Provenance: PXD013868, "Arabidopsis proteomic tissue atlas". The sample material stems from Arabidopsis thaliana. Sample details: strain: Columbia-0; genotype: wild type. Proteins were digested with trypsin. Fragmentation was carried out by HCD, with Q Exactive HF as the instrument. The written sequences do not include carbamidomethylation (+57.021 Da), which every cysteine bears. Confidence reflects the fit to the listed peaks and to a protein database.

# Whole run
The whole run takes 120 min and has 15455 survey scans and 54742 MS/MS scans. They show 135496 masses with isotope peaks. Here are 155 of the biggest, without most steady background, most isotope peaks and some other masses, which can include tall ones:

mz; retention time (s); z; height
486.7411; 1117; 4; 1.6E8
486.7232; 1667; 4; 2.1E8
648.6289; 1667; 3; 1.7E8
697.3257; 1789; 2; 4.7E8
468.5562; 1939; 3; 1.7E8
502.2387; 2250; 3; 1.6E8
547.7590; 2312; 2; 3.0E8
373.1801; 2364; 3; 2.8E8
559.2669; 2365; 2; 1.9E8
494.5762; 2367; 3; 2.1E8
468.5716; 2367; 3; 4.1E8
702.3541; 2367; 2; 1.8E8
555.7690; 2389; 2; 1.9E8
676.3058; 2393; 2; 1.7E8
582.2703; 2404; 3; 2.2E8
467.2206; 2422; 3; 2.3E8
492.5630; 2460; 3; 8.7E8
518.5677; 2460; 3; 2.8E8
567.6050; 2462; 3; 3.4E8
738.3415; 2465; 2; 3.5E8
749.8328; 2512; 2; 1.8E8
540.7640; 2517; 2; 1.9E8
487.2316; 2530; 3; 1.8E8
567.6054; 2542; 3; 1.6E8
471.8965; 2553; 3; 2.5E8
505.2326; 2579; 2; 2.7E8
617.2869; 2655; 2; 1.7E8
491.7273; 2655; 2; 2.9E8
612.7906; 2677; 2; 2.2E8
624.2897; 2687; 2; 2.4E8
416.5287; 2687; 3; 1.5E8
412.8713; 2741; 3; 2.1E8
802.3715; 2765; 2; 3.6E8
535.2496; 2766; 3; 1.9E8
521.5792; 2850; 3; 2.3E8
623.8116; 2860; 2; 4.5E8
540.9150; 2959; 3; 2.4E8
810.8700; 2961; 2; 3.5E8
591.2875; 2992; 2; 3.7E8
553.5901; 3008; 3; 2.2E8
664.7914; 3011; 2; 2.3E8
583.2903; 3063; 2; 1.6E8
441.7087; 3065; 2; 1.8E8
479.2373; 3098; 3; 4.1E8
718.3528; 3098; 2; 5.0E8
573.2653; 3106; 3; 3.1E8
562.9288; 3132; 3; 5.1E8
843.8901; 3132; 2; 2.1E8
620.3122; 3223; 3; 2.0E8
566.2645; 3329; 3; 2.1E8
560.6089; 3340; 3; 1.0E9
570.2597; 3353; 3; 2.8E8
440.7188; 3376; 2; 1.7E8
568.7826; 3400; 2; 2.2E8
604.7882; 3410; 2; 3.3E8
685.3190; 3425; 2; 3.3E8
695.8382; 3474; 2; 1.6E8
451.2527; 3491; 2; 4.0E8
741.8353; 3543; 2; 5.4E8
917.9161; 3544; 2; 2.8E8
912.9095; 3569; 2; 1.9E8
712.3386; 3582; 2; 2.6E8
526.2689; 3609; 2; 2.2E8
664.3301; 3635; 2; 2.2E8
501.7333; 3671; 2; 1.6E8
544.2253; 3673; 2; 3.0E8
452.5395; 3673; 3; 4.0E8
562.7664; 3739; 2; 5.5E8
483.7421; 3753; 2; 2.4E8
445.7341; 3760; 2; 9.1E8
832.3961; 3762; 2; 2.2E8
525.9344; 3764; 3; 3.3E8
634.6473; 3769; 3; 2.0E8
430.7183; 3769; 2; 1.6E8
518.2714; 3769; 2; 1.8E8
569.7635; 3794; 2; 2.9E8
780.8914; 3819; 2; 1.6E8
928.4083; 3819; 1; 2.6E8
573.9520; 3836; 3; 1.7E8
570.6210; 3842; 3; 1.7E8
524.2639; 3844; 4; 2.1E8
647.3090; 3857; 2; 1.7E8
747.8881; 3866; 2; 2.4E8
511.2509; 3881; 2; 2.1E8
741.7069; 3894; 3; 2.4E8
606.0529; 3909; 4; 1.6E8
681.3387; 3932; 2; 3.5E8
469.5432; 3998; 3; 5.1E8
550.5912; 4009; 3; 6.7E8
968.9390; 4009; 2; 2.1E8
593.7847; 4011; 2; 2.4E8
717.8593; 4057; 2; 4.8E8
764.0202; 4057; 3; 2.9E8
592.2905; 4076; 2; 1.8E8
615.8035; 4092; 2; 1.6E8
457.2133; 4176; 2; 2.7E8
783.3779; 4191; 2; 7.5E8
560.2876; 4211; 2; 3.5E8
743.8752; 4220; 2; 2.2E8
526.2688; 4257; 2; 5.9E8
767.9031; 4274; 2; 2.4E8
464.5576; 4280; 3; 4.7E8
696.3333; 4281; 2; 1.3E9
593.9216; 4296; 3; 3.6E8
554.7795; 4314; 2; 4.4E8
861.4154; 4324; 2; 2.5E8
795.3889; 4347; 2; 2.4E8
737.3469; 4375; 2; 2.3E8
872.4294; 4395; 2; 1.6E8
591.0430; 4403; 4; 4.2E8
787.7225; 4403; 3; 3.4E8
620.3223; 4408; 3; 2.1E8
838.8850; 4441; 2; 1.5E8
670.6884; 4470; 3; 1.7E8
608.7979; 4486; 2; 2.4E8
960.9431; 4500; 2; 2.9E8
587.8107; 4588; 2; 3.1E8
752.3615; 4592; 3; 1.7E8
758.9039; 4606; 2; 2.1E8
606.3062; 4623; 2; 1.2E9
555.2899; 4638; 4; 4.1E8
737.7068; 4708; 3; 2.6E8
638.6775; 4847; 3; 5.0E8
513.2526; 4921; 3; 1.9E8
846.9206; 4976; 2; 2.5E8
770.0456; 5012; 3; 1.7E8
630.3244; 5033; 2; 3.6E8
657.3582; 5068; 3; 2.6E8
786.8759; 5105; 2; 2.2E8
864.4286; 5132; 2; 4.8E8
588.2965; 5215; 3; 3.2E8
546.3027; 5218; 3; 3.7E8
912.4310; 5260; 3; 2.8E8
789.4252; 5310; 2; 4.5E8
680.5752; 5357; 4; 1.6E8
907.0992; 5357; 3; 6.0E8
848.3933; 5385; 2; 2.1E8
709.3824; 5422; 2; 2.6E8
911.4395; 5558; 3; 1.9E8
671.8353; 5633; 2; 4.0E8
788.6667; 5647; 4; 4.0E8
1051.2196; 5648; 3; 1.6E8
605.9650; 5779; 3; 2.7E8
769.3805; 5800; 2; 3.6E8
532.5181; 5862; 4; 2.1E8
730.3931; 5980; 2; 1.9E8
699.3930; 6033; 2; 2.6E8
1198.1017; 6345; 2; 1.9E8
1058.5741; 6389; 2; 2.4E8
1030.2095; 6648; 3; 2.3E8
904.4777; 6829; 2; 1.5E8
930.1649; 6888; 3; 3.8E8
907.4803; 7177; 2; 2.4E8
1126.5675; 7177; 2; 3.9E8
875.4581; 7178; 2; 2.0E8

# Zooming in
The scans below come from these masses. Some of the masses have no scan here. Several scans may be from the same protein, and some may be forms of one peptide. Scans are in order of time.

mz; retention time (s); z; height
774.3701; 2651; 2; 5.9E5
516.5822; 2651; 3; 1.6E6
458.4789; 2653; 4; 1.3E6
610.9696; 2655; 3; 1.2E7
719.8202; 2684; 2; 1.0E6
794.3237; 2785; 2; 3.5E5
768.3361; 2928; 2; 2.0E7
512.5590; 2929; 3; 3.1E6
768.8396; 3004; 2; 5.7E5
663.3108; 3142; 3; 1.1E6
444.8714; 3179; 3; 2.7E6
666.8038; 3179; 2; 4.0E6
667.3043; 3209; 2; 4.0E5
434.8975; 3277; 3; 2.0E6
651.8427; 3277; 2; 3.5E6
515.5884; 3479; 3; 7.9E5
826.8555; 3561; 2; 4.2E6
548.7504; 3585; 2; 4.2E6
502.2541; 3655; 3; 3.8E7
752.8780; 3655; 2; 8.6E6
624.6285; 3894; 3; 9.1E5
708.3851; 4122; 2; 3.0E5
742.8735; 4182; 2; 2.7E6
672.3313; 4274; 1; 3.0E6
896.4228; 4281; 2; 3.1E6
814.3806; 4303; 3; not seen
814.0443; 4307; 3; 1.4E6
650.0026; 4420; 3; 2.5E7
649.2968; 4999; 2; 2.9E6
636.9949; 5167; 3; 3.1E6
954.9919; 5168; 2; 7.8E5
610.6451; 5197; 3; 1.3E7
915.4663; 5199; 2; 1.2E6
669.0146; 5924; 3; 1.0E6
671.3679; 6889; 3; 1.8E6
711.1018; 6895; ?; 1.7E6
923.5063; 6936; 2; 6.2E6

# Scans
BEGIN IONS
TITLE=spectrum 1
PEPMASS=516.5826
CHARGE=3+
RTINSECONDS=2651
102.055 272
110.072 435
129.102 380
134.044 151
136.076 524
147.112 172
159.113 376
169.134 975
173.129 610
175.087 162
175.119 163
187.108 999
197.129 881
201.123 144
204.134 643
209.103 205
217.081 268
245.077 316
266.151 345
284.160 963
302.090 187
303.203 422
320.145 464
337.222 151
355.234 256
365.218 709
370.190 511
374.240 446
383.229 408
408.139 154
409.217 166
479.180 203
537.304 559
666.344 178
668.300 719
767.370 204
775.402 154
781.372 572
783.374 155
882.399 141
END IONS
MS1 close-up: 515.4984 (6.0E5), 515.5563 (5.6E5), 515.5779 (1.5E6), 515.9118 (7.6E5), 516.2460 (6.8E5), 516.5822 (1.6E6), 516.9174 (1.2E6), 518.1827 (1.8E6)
Fragment assignments: 102.055 [imm. E], 110.072 [imm. H], 129.102 [y_1-18], 136.076 [imm. Y], 147.112 [y_1], 173.129 [a_2], 187.108 [y_2-17], 201.123 [b_2], 204.134 [y_2], 209.103 [AH internal], 217.081 [DE-28 internal], 245.077 [DE internal], 303.203 [y_3], 374.240 [y_4], 408.139 [DEY internal], 409.217 [b_4], 479.180 [DEYA internal], 537.304 [y_5], 666.344 [y_6], 668.300 [b_7], 767.370 [b_8], 781.372 [y_7], 882.399 [b_9]
Best match: SLAHSDGVDEYAVGK, very strong

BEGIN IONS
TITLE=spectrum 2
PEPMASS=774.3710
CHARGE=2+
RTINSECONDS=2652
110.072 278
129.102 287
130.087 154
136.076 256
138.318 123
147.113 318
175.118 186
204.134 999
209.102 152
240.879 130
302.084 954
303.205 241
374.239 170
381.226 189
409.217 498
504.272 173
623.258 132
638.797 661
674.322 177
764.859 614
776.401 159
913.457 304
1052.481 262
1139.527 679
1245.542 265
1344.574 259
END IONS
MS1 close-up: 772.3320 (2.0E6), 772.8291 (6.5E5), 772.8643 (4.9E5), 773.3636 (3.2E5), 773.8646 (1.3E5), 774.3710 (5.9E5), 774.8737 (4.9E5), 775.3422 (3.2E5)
The same neutral mass as scan 1, in a different charge state and at about the same time. Recurring here: that scan's b_4, y_1, y_2, y_3 and y_4.
Fragment assignments: 110.072 [imm. H], 129.102 [y_1-18], 130.087 [y_1-17], 136.076 [imm. Y], 147.113 [y_1], 204.134 [y_2], 209.102 [AH internal], 303.205 [y_3], 374.239 [y_4], 381.226 [a_4], 409.217 [b_4], 638.797 [y_12^2], 674.322 [y_13^2], 1052.481 [y_10], 1139.527 [y_11], 1245.542 [b_12]
Best match: SLAHSDGVDEYAVGK, very strong

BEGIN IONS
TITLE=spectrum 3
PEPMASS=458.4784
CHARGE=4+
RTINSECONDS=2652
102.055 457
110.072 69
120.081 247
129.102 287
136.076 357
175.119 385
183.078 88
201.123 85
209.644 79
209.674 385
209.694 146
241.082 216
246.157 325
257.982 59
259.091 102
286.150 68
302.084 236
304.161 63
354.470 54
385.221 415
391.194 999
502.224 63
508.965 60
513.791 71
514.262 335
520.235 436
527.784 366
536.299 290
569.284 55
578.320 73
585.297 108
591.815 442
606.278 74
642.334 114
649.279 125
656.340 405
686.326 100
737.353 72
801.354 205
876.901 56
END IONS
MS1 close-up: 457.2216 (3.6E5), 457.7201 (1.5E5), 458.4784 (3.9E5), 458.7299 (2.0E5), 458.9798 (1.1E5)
Fragment assignments: 102.055 [imm. E], 175.119 [y_1], 241.082 [EE-18 internal], 259.091 [EE internal], 286.150 [y_2-18], 304.161 [y_2], 385.221 [b_3], 391.194 [y_3], 502.224 [y_4-18], 514.262 [b_4], 520.235 [y_4], 527.784 [b_9^2], 585.297 [b_5], 591.815 [b_10^2], 649.279 [y_5], 656.340 [b_11^2]
Best match: RLDEALRAEQEESER, very strong

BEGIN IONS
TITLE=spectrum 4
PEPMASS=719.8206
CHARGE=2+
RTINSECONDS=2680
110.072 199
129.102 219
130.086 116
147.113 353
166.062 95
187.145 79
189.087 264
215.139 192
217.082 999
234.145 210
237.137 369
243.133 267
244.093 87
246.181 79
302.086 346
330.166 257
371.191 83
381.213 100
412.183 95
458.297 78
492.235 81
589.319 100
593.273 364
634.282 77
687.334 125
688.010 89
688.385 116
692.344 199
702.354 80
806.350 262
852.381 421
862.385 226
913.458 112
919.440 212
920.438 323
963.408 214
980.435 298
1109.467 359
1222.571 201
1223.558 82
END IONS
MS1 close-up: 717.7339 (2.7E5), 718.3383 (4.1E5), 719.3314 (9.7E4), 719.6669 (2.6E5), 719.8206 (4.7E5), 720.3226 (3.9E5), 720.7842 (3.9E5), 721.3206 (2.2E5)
Fragment assignments: 129.102 [y_1-18], 130.086 [y_1-17], 147.113 [y_1], 189.087 [a_2], 215.139 [EL-28 internal], 217.082 [b_2], 234.145 [y_2], 243.133 [EL internal], 330.166 [b_3], 371.191 [LEQ internal], 492.235 [y_4], 593.273 [y_5], 692.344 [y_6], 852.381 [y_7], 963.408 [y_8-17], 980.435 [y_8], 1109.467 [y_9], 1222.571 [y_10]
Best match: SELEQCVTEESK, very strong

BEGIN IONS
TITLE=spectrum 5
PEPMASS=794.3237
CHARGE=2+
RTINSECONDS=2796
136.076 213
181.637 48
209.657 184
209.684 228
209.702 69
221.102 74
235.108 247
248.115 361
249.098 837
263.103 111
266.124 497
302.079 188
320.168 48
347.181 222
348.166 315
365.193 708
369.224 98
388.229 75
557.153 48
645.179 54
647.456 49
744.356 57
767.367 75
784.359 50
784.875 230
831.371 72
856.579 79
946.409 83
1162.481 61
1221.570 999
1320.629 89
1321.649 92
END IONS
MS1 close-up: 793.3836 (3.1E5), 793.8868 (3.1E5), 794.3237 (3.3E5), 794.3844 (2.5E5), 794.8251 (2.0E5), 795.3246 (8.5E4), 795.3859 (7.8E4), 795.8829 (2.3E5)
Fragment assignments: 136.076 [imm. Y], 235.108 [a_2], 263.103 [b_2], 369.224 [y_3], 744.356 [y_7], 831.371 [y_8], 946.409 [y_9], 1162.481 [y_11]
Best match: DFYDTDSGGNM(+15.99)PPR, strong
Likely co-fragmented peptide: QHVPVEEYTDNVR, 2+, precursor 793.38. Ions: 266.124 [b_2], 365.193 [b_3], 388.229 [y_3], 767.367 [y_6], 1221.570 [y_10]

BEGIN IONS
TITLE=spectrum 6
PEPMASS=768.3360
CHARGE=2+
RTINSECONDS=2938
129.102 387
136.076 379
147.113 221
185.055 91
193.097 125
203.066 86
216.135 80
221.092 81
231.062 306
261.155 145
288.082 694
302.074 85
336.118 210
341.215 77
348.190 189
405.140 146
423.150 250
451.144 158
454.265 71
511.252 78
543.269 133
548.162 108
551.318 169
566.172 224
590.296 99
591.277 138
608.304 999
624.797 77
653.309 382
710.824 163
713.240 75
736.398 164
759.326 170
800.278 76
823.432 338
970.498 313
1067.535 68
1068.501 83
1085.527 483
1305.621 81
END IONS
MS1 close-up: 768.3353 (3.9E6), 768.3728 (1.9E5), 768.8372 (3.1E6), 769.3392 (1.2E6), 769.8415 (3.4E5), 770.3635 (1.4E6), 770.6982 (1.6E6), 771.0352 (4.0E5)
Fragment assignments: 129.102 [y_1-18], 136.076 [imm. Y], 147.113 [y_1], 193.097 [GY-28 internal], 203.066 [a_2], 216.135 [SK internal], 221.092 [GY internal], 231.062 [b_2], 261.155 [y_2], 288.082 [b_3], 336.118 [DGY internal], 348.190 [y_3], 423.150 [a_4], 451.144 [b_4], 511.252 [y_4], 543.269 [y_9^2], 548.162 [b_5-18], 566.172 [b_5], 590.296 [y_5-18], 591.277 [y_5-17], 608.304 [y_5], 624.797 [y_10^2], 653.309 [y_11^2], 710.824 [y_12^2], 713.240 [b_6], 736.398 [y_6], 759.326 [parent-18^2], 800.278 [b_7], 823.432 [y_7], 970.498 [y_8], 1068.501 [y_9-17], 1085.527 [y_9], 1305.621 [y_11]
Best match: DDGYDFSKPYSNK, very strong

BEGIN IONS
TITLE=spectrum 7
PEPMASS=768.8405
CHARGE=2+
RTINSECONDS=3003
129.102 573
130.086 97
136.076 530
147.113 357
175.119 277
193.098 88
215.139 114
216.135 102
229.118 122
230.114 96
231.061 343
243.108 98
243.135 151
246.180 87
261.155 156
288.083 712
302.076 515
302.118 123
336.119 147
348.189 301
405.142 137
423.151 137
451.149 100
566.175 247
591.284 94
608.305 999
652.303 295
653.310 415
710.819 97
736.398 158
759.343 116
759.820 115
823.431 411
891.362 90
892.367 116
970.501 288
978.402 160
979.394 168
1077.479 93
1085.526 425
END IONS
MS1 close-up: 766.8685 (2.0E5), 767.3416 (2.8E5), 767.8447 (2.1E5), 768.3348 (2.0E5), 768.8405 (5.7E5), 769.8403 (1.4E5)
Fragment assignments: 129.102 [y_1-18], 130.086 [y_1-17], 136.076 [imm. Y], 147.113 [y_1], 216.135 [SK internal], 231.061 [b_2], 261.155 [y_2], 288.083 [b_3], 336.119 [DGY internal], 348.189 [y_3], 423.151 [a_4], 451.149 [b_4], 566.175 [b_5], 591.284 [y_5-17], 608.305 [y_5], 653.310 [y_11^2], 710.819 [y_12^2], 736.398 [y_6], 759.820 [parent-17^2], 823.431 [y_7], 970.501 [y_8], 1085.526 [y_9]
Best match: DDGYDFSKPYSNK selected as M+1, very strong

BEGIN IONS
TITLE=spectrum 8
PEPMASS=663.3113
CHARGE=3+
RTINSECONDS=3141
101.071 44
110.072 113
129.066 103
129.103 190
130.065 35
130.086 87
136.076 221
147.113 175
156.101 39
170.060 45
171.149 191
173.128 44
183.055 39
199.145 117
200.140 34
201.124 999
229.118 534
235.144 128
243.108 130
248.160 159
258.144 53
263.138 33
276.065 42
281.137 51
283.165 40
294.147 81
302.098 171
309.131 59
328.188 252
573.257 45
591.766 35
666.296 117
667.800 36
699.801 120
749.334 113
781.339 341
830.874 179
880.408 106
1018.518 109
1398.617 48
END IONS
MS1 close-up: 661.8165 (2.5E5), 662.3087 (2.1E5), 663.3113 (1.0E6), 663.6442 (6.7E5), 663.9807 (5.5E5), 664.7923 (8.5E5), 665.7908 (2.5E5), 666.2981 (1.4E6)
Fragment assignments: 129.103 [y_1-18], 130.086 [y_1-17], 136.076 [imm. Y], 147.113 [y_1], 171.149 [VV-28 internal], 199.145 [VV internal], 201.124 [a_2], 229.118 [b_2], 235.144 [VY-28 internal], 258.144 [KE internal], 263.138 [VY internal], 294.147 [y_2], 328.188 [b_3], 591.766 [y_10^2], 699.801 [y_12^2], 749.334 [y_13-64^2], 781.339 [y_13^2], 830.874 [y_14^2], 880.408 [y_15^2], 1398.617 [y_12]
Best match: DIVVYTDSDSDKENLM(+15.99)K, strong

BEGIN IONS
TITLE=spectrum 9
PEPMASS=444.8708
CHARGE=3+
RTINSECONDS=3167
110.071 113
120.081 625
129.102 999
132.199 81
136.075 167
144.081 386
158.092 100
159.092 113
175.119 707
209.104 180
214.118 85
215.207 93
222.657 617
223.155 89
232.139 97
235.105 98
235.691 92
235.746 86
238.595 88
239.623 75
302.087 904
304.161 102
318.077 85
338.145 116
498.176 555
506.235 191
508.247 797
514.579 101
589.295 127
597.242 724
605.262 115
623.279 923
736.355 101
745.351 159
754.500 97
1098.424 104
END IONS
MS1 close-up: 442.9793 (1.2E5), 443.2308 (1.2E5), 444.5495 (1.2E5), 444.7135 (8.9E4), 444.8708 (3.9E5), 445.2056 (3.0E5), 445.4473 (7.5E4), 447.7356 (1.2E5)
Fragment assignments: 110.071 [imm. H], 120.081 [imm. F], 158.092 [y_1-17], 175.119 [y_1], 209.104 [b_2], 304.161 [y_2], 338.145 [b_3], 498.176 [b_4], 508.247 [y_4], 597.242 [b_5], 605.262 [y_5-18], 623.279 [y_5], 736.355 [y_6]
Best match: AHECVIDGFER, very strong

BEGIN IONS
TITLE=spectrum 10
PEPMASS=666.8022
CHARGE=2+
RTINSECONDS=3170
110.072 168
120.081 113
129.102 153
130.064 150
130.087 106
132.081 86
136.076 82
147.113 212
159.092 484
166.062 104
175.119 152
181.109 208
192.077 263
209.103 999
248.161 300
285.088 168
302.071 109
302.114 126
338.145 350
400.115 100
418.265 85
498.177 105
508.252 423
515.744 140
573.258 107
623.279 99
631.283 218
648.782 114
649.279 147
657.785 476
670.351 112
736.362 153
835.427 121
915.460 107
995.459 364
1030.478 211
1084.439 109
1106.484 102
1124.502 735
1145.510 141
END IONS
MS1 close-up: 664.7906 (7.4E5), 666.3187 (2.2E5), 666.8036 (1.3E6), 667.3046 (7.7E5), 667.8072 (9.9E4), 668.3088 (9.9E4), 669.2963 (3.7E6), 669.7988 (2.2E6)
Same neutral mass as scan 9, in a different charge state and at about the same time. The peaks in common include scan 9's b_2, b_3, b_4, y_1, y_4, y_5 and y_6.
Fragment assignments: 110.072 [imm. H], 120.081 [imm. F], 175.119 [y_1], 181.109 [a_2], 209.103 [b_2], 338.145 [b_3], 498.177 [b_4], 508.252 [y_4], 623.279 [y_5], 631.283 [y_10^2], 736.362 [y_6], 835.427 [y_7], 995.459 [y_8], 1106.484 [y_9-18], 1124.502 [y_9]
Best match: AHECVIDGFER, very strong

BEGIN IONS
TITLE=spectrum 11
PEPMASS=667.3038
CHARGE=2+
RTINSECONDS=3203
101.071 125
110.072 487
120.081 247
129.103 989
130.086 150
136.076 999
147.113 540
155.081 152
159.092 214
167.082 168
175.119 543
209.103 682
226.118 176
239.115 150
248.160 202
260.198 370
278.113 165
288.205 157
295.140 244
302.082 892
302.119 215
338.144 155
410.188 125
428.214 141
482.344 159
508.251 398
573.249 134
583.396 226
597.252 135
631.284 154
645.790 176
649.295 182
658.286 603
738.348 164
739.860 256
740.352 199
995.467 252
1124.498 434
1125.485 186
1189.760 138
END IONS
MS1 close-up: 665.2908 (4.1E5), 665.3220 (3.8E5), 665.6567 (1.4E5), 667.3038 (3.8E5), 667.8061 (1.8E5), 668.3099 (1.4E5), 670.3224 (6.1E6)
Fragment assignments: 110.072 [imm. H], 120.081 [imm. F], 175.119 [y_1], 209.103 [b_2], 338.144 [b_3], 508.251 [y_4], 597.252 [b_5], 631.284 [y_10^2], 658.286 [parent-17^2], 995.467 [y_8], 1124.498 [y_9]
Best match: AHECVIDGFER selected as M+1, very strong

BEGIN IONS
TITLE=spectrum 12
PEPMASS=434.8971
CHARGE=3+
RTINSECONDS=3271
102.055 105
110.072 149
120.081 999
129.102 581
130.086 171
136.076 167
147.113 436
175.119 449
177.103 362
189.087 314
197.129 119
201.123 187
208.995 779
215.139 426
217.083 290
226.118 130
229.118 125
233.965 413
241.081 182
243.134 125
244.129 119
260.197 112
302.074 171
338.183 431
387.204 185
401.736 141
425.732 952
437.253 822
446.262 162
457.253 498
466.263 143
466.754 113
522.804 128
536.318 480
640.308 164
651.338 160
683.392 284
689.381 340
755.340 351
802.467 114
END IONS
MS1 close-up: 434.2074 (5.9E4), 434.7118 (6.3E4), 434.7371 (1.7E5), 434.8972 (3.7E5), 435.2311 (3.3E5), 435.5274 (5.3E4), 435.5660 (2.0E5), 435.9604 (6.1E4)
Fragment assignments: 102.055 [a_1], 129.102 [y_1-18], 130.086 [y_1-17], 147.113 [y_1], 241.081 [b_2-18], 260.197 [y_2], 401.736 [y_7^2], 446.262 [y_4], 457.253 [y_8-18^2], 466.263 [y_8^2], 522.804 [y_9^2], 689.381 [y_6], 802.467 [y_7]
Best match: EEIEIDKDALK, very strong

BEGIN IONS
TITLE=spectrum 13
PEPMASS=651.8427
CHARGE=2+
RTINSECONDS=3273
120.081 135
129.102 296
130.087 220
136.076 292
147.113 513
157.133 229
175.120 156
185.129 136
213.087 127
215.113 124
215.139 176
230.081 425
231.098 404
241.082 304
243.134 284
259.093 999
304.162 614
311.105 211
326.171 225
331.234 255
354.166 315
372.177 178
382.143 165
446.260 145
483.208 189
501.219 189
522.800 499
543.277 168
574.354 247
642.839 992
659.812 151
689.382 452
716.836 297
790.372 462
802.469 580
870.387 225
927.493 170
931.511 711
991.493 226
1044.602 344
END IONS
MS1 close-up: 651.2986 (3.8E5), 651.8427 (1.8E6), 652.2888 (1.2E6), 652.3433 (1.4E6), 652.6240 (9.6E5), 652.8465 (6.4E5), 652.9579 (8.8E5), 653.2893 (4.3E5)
The same neutral mass as scan 12, in a different charge state and at about the same time. The peaks in common include that scan's y_1, y_4, y_6, y_7 and y_9^2.
Fragment assignments: 129.102 [y_1-18], 130.087 [y_1-17], 147.113 [y_1], 157.133 [AL-28 internal], 185.129 [AL internal], 215.139 [EI-28 internal], 231.098 [a_2], 241.082 [b_2-18], 243.134 [EI internal], 259.093 [b_2], 331.234 [y_3], 354.166 [b_3-18], 372.177 [b_3], 446.260 [y_4], 483.208 [b_4-18], 501.219 [b_4], 522.800 [y_9^2], 574.354 [y_5], 642.839 [parent-18^2], 689.382 [y_6], 802.469 [y_7], 931.511 [y_8], 1044.602 [y_9]
Best match: EEIEIDKDALK, very strong

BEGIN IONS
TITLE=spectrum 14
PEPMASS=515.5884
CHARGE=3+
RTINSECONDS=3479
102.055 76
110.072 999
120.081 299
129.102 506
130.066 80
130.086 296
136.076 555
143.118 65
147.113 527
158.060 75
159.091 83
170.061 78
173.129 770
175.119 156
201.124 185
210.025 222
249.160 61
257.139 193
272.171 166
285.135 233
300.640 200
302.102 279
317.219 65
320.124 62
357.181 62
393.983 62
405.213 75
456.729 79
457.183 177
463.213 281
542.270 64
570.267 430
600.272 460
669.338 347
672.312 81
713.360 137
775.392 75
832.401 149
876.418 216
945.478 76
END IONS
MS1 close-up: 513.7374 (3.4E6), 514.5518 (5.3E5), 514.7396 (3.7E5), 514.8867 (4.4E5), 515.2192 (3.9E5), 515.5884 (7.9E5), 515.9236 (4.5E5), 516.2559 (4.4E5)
Fragment assignments: 110.072 [imm. H], 120.081 [imm. F], 129.102 [y_1-18], 130.086 [y_1-17], 136.076 [imm. Y], 147.113 [y_1], 257.139 [a_2], 285.135 [b_2], 300.640 [y_5^2], 320.124 [FGD internal], 357.181 [y_6^2], 457.183 [b_4], 463.213 [y_4], 542.270 [a_5], 570.267 [b_5], 600.272 [y_5], 669.338 [b_6], 713.360 [y_6], 832.401 [b_7], 876.418 [y_7], 945.478 [b_8]
Best match: HFGDLVYIHSNDK, very strong

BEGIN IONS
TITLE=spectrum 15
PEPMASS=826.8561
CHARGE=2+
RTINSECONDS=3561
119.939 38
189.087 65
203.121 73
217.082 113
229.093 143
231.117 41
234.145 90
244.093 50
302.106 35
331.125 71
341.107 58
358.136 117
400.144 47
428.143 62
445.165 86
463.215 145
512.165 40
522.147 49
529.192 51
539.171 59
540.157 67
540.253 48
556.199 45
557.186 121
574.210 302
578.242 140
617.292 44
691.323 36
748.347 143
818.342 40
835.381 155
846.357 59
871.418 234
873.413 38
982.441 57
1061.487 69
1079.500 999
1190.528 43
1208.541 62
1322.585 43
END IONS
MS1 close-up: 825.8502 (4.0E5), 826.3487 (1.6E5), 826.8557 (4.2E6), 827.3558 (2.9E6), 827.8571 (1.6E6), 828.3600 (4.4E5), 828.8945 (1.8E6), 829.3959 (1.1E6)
Fragment assignments: 189.087 [a_2], 217.082 [b_2], 229.093 [NN internal], 234.145 [y_2], 244.093 [EN internal], 331.125 [b_3], 358.136 [ENN internal], 428.143 [b_4-17], 445.165 [b_4], 463.215 [y_5], 540.253 [y_11^2], 556.199 [b_5-18], 557.186 [b_5-17], 574.210 [b_5], 578.242 [y_6], 617.292 [PFSGLD internal], 691.323 [y_7], 748.347 [y_8], 835.381 [y_9], 982.441 [y_10], 1061.487 [y_11-18], 1079.500 [y_11], 1190.528 [y_12-18], 1208.541 [y_12], 1322.585 [y_13]
Best match: SENNEPFSGLDGGDSK, very strong

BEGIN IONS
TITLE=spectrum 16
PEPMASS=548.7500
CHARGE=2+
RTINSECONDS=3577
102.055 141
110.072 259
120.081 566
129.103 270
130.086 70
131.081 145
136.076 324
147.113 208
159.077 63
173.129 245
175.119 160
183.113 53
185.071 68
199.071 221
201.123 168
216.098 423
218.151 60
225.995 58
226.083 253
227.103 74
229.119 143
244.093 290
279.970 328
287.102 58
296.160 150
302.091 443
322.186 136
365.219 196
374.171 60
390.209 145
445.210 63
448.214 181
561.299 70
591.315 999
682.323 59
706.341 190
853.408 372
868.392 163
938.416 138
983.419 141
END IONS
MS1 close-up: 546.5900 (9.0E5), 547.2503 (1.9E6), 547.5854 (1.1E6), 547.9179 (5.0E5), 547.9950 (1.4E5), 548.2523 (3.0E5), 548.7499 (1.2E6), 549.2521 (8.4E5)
Fragment assignments: 102.055 [imm. E], 120.081 [imm. F], 129.103 [y_1-18], 130.086 [y_1-17], 147.113 [y_1], 201.123 [y_2-17], 216.098 [a_2], 218.151 [y_2], 226.083 [b_2-18], 227.103 [PE internal], 244.093 [b_2], 296.160 [y_5^2], 365.219 [y_3], 374.171 [PEF internal], 445.210 [PEFA internal], 591.315 [y_5], 706.341 [y_6], 853.408 [y_7]
Best match: NEFDPEFAK, very strong

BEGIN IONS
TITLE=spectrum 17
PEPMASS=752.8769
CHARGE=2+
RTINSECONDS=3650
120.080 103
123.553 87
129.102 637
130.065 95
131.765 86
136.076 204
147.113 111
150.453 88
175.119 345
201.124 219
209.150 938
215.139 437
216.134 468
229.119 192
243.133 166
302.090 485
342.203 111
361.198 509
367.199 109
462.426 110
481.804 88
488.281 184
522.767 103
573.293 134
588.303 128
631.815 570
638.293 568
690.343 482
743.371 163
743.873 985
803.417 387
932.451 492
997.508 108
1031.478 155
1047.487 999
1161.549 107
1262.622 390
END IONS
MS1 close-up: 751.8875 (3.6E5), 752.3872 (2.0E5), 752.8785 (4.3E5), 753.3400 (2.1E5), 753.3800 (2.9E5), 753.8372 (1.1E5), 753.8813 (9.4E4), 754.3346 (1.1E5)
Fragment assignments: 175.119 [y_1], 201.124 [IS internal], 215.139 [a_2], 216.134 [SK internal], 243.133 [b_2], 488.281 [y_4], 573.293 [b_5], 588.303 [y_10^2], 631.815 [y_11^2], 690.343 [y_6], 743.873 [parent-18^2], 803.417 [y_7], 932.451 [y_8], 1047.487 [y_9], 1262.622 [y_11]
Best match: EISKDEISDALER, very strong

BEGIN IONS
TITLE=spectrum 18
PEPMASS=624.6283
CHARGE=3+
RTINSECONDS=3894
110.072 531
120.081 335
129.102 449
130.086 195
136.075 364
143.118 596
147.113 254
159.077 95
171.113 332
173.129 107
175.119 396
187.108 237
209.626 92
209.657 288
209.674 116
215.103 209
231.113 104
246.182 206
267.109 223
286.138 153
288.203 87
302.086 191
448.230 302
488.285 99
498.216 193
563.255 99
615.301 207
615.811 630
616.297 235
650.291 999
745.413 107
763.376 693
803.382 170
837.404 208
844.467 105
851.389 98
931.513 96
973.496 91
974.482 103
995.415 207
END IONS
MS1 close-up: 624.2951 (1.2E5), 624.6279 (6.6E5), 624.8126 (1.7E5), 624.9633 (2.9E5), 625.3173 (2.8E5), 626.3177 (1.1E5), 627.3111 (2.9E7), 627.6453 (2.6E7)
Fragment assignments: 110.072 [imm. H], 143.118 [a_2], 171.113 [b_2], 175.119 [y_1], 187.108 [VD-28 internal], 215.103 [VD internal], 267.109 [EH internal], 286.138 [b_3], 448.230 [y_3], 498.216 [b_9^2], 563.255 [y_4], 650.291 [y_5], 763.376 [y_6], 995.415 [b_9]
Best match: AVDSEHQNNLLSDSWR selected as M+1, strong

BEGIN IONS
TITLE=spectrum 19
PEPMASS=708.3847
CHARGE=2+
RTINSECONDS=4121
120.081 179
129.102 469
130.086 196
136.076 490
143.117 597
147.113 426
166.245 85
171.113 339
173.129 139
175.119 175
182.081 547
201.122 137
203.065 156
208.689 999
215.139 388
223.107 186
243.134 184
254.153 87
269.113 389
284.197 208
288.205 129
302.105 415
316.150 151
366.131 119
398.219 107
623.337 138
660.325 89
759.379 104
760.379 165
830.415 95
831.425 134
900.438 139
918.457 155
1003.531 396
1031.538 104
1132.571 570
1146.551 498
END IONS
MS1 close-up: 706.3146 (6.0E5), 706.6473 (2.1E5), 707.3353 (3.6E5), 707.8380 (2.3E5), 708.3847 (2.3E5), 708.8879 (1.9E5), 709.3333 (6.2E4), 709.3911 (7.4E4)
Fragment assignments: no assignments
Best match: no peptide assigned

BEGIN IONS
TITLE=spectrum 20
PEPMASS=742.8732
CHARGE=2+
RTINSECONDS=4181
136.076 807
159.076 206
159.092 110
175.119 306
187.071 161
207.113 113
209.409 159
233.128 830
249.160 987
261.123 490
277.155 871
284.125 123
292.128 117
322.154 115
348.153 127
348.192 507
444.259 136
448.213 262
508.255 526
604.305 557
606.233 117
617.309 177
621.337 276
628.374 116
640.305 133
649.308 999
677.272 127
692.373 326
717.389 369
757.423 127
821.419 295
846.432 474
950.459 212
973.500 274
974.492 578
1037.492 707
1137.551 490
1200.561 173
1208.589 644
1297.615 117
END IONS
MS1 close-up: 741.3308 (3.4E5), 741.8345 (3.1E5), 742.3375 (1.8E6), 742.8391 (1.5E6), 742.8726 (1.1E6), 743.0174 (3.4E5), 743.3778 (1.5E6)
Fragment assignments: 136.076 [imm. Y], 159.076 [SA internal], 175.119 [y_1], 249.160 [a_2], 277.155 [b_2], 292.128 [YQ internal], 348.192 [b_3], 448.213 [y_4], 604.305 [y_6], 717.389 [y_7], 846.432 [y_8], 974.492 [y_9], 1137.551 [y_10], 1208.589 [y_11]
Best match: YLAYQELGVSADR, very strong
Likely co-fragmented peptide: GEPYSEEAISVM(+15.99)R, 2+, precursor 742.34. Ions: 187.071 [b_2], 284.125 [b_3], 322.154 [y_2], 508.255 [y_4], 621.337 [y_5], 692.373 [y_6], 821.419 [y_7], 950.459 [y_8], 1037.492 [y_9], 1200.561 [y_10], 1297.615 [y_11]

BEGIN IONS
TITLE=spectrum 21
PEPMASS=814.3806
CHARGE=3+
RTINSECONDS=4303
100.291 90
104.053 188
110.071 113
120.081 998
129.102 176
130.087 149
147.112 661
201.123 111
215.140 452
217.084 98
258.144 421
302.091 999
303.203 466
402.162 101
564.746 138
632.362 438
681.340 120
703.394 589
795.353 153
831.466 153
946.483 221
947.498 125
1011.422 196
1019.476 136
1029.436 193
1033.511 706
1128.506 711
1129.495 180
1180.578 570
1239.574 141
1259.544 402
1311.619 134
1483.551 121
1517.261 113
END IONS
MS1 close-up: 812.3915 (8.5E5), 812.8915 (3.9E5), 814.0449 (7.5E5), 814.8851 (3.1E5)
Fragment assignments: 104.053 [imm. M], 110.071 [imm. H], 120.081 [imm. F], 129.102 [y_1-18], 130.087 [y_1-17], 147.112 [y_1], 201.123 [TV internal], 215.140 [a_2], 217.084 [SE internal], 258.144 [TVG internal], 303.203 [y_3], 402.162 [SDQA internal], 564.746 [b_10^2], 632.362 [y_6], 703.394 [y_7], 795.353 [b_7-18], 831.466 [y_8], 946.483 [y_9], 1011.422 [b_9-18], 1029.436 [b_9], 1033.511 [y_10], 1128.506 [b_10], 1180.578 [y_11], 1259.544 [b_11], 1311.619 [y_12]
Best match: EICSSHVSEVMFSDQAETVGVK selected as M+2, strong

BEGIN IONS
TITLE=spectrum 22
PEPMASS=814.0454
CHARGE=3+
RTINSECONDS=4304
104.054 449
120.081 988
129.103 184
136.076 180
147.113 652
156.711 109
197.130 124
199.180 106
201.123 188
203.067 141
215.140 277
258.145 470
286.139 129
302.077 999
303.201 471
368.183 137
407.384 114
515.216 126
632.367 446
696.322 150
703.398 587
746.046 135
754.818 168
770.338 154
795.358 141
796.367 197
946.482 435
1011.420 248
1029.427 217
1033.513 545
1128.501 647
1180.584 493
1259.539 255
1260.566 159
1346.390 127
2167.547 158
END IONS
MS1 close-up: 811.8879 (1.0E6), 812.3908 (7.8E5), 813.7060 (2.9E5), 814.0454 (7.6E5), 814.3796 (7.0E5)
Fragment assignments: 104.054 [imm. M], 120.081 [imm. F], 129.103 [y_1-18], 147.113 [y_1], 201.123 [TV internal], 203.067 [SD internal], 215.140 [a_2], 258.145 [TVG internal], 303.201 [y_3], 515.216 [b_9^2], 632.367 [y_6], 703.398 [y_7], 795.358 [b_7-18], 796.367 [b_7-18 M+1], 946.482 [y_9], 1011.420 [b_9-18], 1029.427 [b_9], 1033.513 [y_10], 1128.501 [b_10], 1180.584 [y_11], 1259.539 [b_11]
Best match: EICSSHVSEVMFSDQAETVGVK selected as M+1, strong

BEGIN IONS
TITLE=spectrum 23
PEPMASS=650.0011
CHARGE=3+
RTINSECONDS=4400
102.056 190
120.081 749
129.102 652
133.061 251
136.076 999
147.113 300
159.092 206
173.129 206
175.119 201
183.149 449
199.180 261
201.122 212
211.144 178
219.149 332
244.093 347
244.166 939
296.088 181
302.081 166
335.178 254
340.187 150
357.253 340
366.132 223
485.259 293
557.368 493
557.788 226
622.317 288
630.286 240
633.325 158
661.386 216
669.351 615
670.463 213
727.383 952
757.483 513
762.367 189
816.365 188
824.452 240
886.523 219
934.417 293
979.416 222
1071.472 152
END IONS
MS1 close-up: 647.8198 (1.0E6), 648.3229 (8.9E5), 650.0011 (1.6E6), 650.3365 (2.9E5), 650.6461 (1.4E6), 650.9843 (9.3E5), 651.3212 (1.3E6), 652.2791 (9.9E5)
Fragment assignments: 102.056 [imm. E], 120.081 [imm. F], 129.102 [y_1-18], 147.113 [y_1], 211.144 [b_2-17], 244.166 [y_2], 357.253 [y_3], 557.368 [y_5], 633.325 [b_5], 757.483 [y_7], 762.367 [b_6], 886.523 [y_8], 934.417 [b_8]
Best match: KVFEEEGDQESLSILPK, very strong

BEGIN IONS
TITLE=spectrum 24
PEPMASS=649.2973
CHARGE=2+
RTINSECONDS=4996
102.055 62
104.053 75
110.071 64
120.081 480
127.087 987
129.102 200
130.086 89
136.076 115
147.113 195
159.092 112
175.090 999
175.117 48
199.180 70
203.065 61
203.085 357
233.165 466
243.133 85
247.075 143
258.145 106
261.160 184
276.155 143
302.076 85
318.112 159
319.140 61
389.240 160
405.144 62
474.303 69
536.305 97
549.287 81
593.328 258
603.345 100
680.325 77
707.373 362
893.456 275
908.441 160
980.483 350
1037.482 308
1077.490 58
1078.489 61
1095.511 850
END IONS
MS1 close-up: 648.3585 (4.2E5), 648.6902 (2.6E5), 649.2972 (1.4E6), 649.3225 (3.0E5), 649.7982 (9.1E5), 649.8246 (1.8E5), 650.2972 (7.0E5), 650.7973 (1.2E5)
Fragment assignments: 102.055 [imm. E], 104.053 [imm. M], 120.081 [imm. F], 129.102 [y_1-18], 130.086 [y_1-17], 147.113 [y_1], 159.092 [imm. W], 175.090 [a_2], 203.065 [DS internal], 203.085 [b_2], 233.165 [FL-28 internal], 243.133 [LE internal], 247.075 [MD internal], 258.145 [y_2-18], 261.160 [FL internal], 276.155 [y_2], 318.112 [b_3], 319.140 [NGF internal], 389.240 [y_3], 405.144 [b_4], 536.305 [y_4], 593.328 [y_5], 707.373 [y_6], 893.456 [y_7], 980.483 [y_8], 1077.490 [y_9-18], 1078.489 [y_9-17], 1095.511 [y_9]
Best match: AMDSWNGFLEK, very strong

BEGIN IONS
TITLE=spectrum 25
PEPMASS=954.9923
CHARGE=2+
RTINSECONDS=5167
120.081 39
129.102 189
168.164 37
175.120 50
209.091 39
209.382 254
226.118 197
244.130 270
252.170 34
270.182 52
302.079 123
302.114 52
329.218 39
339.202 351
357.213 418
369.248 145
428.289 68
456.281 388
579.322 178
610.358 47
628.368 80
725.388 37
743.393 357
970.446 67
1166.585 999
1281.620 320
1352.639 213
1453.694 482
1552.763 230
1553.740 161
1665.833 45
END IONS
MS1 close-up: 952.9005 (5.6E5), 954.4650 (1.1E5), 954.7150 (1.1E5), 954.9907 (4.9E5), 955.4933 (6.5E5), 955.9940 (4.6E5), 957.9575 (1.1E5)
Fragment assignments: 120.081 [imm. F], 175.120 [y_1], 226.118 [b_2-18], 244.130 [b_2], 329.218 [a_3], 339.202 [b_3-18], 357.213 [b_3], 428.289 [a_4], 456.281 [b_4], 579.322 [y_4], 610.358 [b_6-18], 628.368 [b_6], 725.388 [b_7-18], 743.393 [b_7], 970.446 [y_7], 1166.585 [y_9], 1281.620 [y_10], 1352.639 [y_11], 1453.694 [y_12], 1552.763 [y_13], 1665.833 [y_14]
Best match: DKLVTADPVFEDLYQR, very strong

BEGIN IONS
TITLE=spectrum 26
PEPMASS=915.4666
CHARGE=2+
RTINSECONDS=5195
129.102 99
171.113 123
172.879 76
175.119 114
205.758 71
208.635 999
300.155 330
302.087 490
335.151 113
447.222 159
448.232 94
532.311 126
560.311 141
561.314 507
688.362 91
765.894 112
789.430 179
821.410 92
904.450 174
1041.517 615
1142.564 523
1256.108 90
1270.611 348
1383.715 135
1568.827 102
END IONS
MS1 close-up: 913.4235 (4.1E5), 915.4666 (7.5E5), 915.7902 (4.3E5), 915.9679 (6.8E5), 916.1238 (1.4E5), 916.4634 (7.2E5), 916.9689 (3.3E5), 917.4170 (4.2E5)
Fragment assignments: 171.113 [b_2], 175.119 [y_1], 300.155 [b_3], 335.151 [y_2], 447.222 [b_4], 448.232 [y_3], 532.311 [a_5], 560.311 [b_5], 561.314 [y_4], 688.362 [b_6], 765.894 [y_12^2], 789.430 [b_7], 821.410 [y_13-18^2], 904.450 [y_7], 1041.517 [b_9], 1142.564 [y_9], 1270.611 [y_10], 1383.715 [y_11]
Best match: VAEFLQTHDLDLICR, very strong

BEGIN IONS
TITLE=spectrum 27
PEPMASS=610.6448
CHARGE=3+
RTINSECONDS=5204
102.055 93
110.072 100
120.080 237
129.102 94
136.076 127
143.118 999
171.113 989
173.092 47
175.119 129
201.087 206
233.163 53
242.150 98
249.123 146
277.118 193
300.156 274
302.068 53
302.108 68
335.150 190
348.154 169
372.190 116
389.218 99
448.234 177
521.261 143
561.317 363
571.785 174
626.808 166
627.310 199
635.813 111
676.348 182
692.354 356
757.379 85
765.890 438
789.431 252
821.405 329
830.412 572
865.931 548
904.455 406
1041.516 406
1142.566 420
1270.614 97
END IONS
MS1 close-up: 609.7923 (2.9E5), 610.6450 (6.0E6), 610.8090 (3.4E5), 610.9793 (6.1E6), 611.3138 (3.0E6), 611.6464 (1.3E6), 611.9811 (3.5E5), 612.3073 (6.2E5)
Same neutral mass as scan 26, in a different charge state and at about the same time. Recurring here: that scan's y_1, y_2, y_3, y_4, y_7, y_9, y_10 and y_12^2.
Fragment assignments: 102.055 [imm. E], 110.072 [imm. H], 120.080 [imm. F], 143.118 [a_2], 171.113 [b_2], 173.092 [AE-28 internal], 175.119 [y_1], 201.087 [AE internal], 242.150 [LQ internal], 249.123 [EF-28 internal], 277.118 [EF internal], 300.156 [b_3], 335.150 [y_2], 348.154 [AEF internal], 389.218 [FLQ internal], 448.234 [y_3], 561.317 [y_4], 571.785 [y_9^2], 635.813 [y_10^2], 676.348 [y_5], 692.354 [y_11^2], 757.379 [y_12-17^2], 765.890 [y_12^2], 789.431 [y_6], 821.405 [y_13-18^2], 830.412 [y_13^2], 865.931 [y_14^2], 904.455 [y_7], 1142.566 [y_9], 1270.614 [y_10]
Best match: VAEFLQTHDLDLICR, very strong

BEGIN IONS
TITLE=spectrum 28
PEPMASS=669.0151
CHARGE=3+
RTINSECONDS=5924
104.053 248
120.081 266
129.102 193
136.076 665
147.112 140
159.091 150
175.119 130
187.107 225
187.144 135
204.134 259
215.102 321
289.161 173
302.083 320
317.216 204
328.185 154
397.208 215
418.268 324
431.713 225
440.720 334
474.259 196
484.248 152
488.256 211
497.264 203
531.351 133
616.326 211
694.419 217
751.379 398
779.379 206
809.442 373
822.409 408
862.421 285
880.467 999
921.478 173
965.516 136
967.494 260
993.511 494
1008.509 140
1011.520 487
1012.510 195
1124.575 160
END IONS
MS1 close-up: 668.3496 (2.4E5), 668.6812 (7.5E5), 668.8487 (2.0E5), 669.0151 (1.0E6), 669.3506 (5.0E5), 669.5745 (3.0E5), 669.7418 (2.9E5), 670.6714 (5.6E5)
Fragment assignments: 104.053 [imm. M], 129.102 [y_1-18], 136.076 [imm. Y], 147.112 [y_1], 187.107 [y_2-17], 204.134 [y_2], 317.216 [y_3], 418.268 [y_4], 431.713 [b_7-18^2], 440.720 [b_7^2], 488.256 [b_8-18^2], 497.264 [b_8^2], 531.351 [y_5], 616.326 [b_5], 694.419 [y_6], 779.379 [b_6], 809.442 [y_7], 862.421 [b_7-18], 880.467 [y_8], 965.516 [a_8], 993.511 [b_8], 1011.520 [y_9], 1124.575 [b_9]
Best match: YRPQAYTLMADYLTLGK selected as M+1, very strong

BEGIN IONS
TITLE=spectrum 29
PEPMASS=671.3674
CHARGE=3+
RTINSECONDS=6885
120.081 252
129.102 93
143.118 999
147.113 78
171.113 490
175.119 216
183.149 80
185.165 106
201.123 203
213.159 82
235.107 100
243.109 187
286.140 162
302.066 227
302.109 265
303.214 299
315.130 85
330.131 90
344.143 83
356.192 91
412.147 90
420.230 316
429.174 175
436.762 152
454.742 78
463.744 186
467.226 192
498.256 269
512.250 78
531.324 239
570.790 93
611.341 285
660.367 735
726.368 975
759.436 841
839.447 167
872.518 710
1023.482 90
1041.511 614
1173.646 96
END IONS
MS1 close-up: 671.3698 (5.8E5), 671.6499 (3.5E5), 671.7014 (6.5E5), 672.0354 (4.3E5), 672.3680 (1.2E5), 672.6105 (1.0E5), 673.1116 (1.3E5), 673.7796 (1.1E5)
Fragment assignments: 120.081 [imm. F], 129.102 [y_1-18], 147.113 [y_1], 436.762 [y_7^2], 759.436 [y_6], 872.518 [y_7]
Best match: NPYGVVVYTFLDRIDLK, weak

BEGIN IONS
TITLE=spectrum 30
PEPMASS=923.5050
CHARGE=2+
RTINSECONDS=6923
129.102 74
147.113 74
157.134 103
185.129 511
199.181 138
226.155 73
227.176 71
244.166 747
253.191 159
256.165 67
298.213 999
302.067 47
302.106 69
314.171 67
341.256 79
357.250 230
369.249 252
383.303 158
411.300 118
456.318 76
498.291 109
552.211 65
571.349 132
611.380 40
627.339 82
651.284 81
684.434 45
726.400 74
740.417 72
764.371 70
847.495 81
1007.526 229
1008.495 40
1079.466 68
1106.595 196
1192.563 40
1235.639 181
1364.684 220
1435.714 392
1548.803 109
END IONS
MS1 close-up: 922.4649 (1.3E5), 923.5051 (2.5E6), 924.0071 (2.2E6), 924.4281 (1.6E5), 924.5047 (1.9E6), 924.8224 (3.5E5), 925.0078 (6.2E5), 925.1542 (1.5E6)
Fragment assignments: 129.102 [y_1-18], 147.113 [y_1], 157.134 [a_2], 185.129 [b_2], 199.181 [LI-28 internal], 226.155 [y_2-18], 227.176 [LI internal], 244.166 [y_2], 298.213 [b_3], 314.171 [IAE internal], 357.250 [y_3], 369.249 [ALIA internal], 383.303 [a_4], 411.300 [b_4], 456.318 [y_4], 552.211 [EVCY internal], 571.349 [y_5], 611.380 [b_6], 684.434 [y_6], 740.417 [b_7], 847.495 [y_7], 1007.526 [y_8], 1106.595 [y_9], 1235.639 [y_10], 1364.684 [y_11], 1435.714 [y_12], 1548.803 [y_13]
Best match: LALIAEEVCYLDVIPK, very strong

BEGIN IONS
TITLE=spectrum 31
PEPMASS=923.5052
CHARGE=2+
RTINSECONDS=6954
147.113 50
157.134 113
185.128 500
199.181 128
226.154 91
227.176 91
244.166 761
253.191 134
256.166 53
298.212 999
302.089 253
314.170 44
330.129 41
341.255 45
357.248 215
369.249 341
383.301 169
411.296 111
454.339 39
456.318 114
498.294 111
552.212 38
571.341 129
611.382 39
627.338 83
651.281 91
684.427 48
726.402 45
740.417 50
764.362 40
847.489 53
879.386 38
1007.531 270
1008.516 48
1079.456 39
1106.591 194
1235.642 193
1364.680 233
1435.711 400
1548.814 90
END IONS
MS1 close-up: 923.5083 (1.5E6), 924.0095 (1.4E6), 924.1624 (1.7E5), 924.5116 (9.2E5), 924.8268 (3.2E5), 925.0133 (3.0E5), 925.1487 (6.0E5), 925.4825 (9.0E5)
The same precursor as scan 30. Shared peaks include that scan's y_6, y_7, y_8, y_9, y_10, y_11, y_12 and y_13.
Fragment assignments: 147.113 [y_1], 157.134 [a_2], 185.128 [b_2], 199.181 [LI-28 internal], 226.154 [y_2-18], 227.176 [LI internal], 244.166 [y_2], 298.212 [b_3], 314.170 [IAE internal], 330.129 [AEE internal], 357.248 [y_3], 369.249 [ALIA internal], 383.301 [a_4], 411.296 [b_4], 456.318 [y_4], 552.212 [EVCY internal], 571.341 [y_5], 611.382 [b_6], 684.427 [y_6], 740.417 [b_7], 847.489 [y_7], 1007.531 [y_8], 1106.591 [y_9], 1235.642 [y_10], 1364.680 [y_11], 1435.711 [y_12], 1548.814 [y_13]
Best match: LALIAEEVCYLDVIPK, very strong

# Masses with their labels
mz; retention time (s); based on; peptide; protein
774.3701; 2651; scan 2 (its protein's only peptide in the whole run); SLAHSDGVDEYAVGK; RECQL5 (rests on one peptide)
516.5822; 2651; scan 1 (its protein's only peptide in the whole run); SLAHSDGVDEYAVGK; RECQL5 (rests on one peptide)
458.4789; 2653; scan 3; RLDEALRAEQEESER; SAP domain-containing protein (A0A178V0X9)
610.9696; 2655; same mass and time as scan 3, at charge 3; RLDEALRAEQEESER; SAP domain-containing protein (A0A178V0X9)
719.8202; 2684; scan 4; SELEQCVTEESK; At5g55860
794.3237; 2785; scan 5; DFYDTDSGGNM(+15.99)PPR; Nucleusenvelope protein (Q8VYY8)
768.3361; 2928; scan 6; DDGYDFSKPYSNK; FTSH3
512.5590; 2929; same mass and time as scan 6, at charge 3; DDGYDFSKPYSNK; FTSH3
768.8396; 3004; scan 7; DDGYDFSKPYSNK selected as M+1; FTSH3
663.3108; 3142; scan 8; DIVVYTDSDSDKENLM(+15.99)K; PARN
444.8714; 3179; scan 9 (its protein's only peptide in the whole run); AHECVIDGFER; BSU1 (rests on one peptide)
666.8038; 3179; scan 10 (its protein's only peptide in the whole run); AHECVIDGFER; BSU1 (rests on one peptide)
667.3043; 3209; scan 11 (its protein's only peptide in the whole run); AHECVIDGFER selected as M+1; BSU1 (rests on one peptide)
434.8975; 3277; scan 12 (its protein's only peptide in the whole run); EEIEIDKDALK; At4g18820 (rests on one peptide)
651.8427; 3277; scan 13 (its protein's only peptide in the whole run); EEIEIDKDALK; At4g18820 (rests on one peptide)
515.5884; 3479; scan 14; HFGDLVYIHSNDK; PARN
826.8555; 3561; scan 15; SENNEPFSGLDGGDSK; SAP domain-containing protein (A0A178V0X9)
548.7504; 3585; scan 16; NEFDPEFAK; At5g55860
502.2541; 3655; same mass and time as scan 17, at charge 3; EISKDEISDALER; FTSH5 (or a close relative)
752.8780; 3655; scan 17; EISKDEISDALER; FTSH5 (or a close relative)
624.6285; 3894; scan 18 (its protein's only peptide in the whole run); AVDSEHQNNLLSDSWR selected as M+1; At3g57470 (rests on one peptide)
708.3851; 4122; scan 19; unassigned; -
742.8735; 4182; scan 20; YLAYQELGVSADR; Alpha/beta-Hydrolases superfamily protein (Q9SF34)
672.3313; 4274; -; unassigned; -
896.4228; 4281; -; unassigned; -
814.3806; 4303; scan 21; EICSSHVSEVMFSDQAETVGVK selected as M+2; PARN
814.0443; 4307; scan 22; EICSSHVSEVMFSDQAETVGVK selected as M+1; PARN
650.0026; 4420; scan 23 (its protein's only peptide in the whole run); KVFEEEGDQESLSILPK; PNP2 (rests on one peptide)
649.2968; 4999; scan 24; AMDSWNGFLEK; Nucleusenvelope protein (Q8VYY8)
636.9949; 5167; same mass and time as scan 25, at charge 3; DKLVTADPVFEDLYQR; Alpha/beta-Hydrolases superfamily protein (Q9SF34)
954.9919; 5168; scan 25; DKLVTADPVFEDLYQR; Alpha/beta-Hydrolases superfamily protein (Q9SF34)
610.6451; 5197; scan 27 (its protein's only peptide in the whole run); VAEFLQTHDLDLICR; TOPP6 (rests on one peptide)
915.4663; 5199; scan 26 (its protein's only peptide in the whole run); VAEFLQTHDLDLICR; TOPP6 (rests on one peptide)
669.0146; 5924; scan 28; YRPQAYTLMADYLTLGK selected as M+1; glucan endo-1,3-beta-D-glucosidase (Q9LFT3)
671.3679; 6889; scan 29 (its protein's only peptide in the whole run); NPYGVVVYTFLDRIDLK (only a guess); RLP20, if the peptide is right (rests on one peptide)
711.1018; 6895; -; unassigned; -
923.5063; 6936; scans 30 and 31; LALIAEEVCYLDVIPK; glucan endo-1,3-beta-D-glucosidase (Q9LFT3)

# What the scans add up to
- Scans 3 and 15: 2 peptides of SAP domain-containing protein (AXX17_At4g45060, A0A178V0X9). These scans cover residues 43-57 and 182-197 of its 635 residues.
- Scans 4 and 16: 2 peptides of WEB family protein At5g55860 (At5g55860, Q9LVQ4). These scans cover residues 262-270 and 369-380 of its 649 residues.
- Scans 5 and 24: 2 peptides of Nucleusenvelope protein (At2g43630, Q8VYY8). These scans cover residues 118-131 and 209-219 of its 274 residues.
- Scans 8, 14, 21 and 22: 3 peptides of Poly(A)-specific ribonuclease PARN (PARN, Q9LG26). These scans cover residues 278-290, 296-312 and 623-644 of its 689 residues.
- Scans 20 and 25: 2 peptides of Alpha/beta-Hydrolases superfamily protein (F11F8_28, Q9SF34). These scans cover residues 173-185 and 356-371 of its 527 residues.
- Scans 28, 30 and 31: 2 peptides of glucan endo-1,3-beta-D-glucosidase (At5g15870, Q9LFT3). These scans cover residues 397-412 and 489-505 of its 745 residues.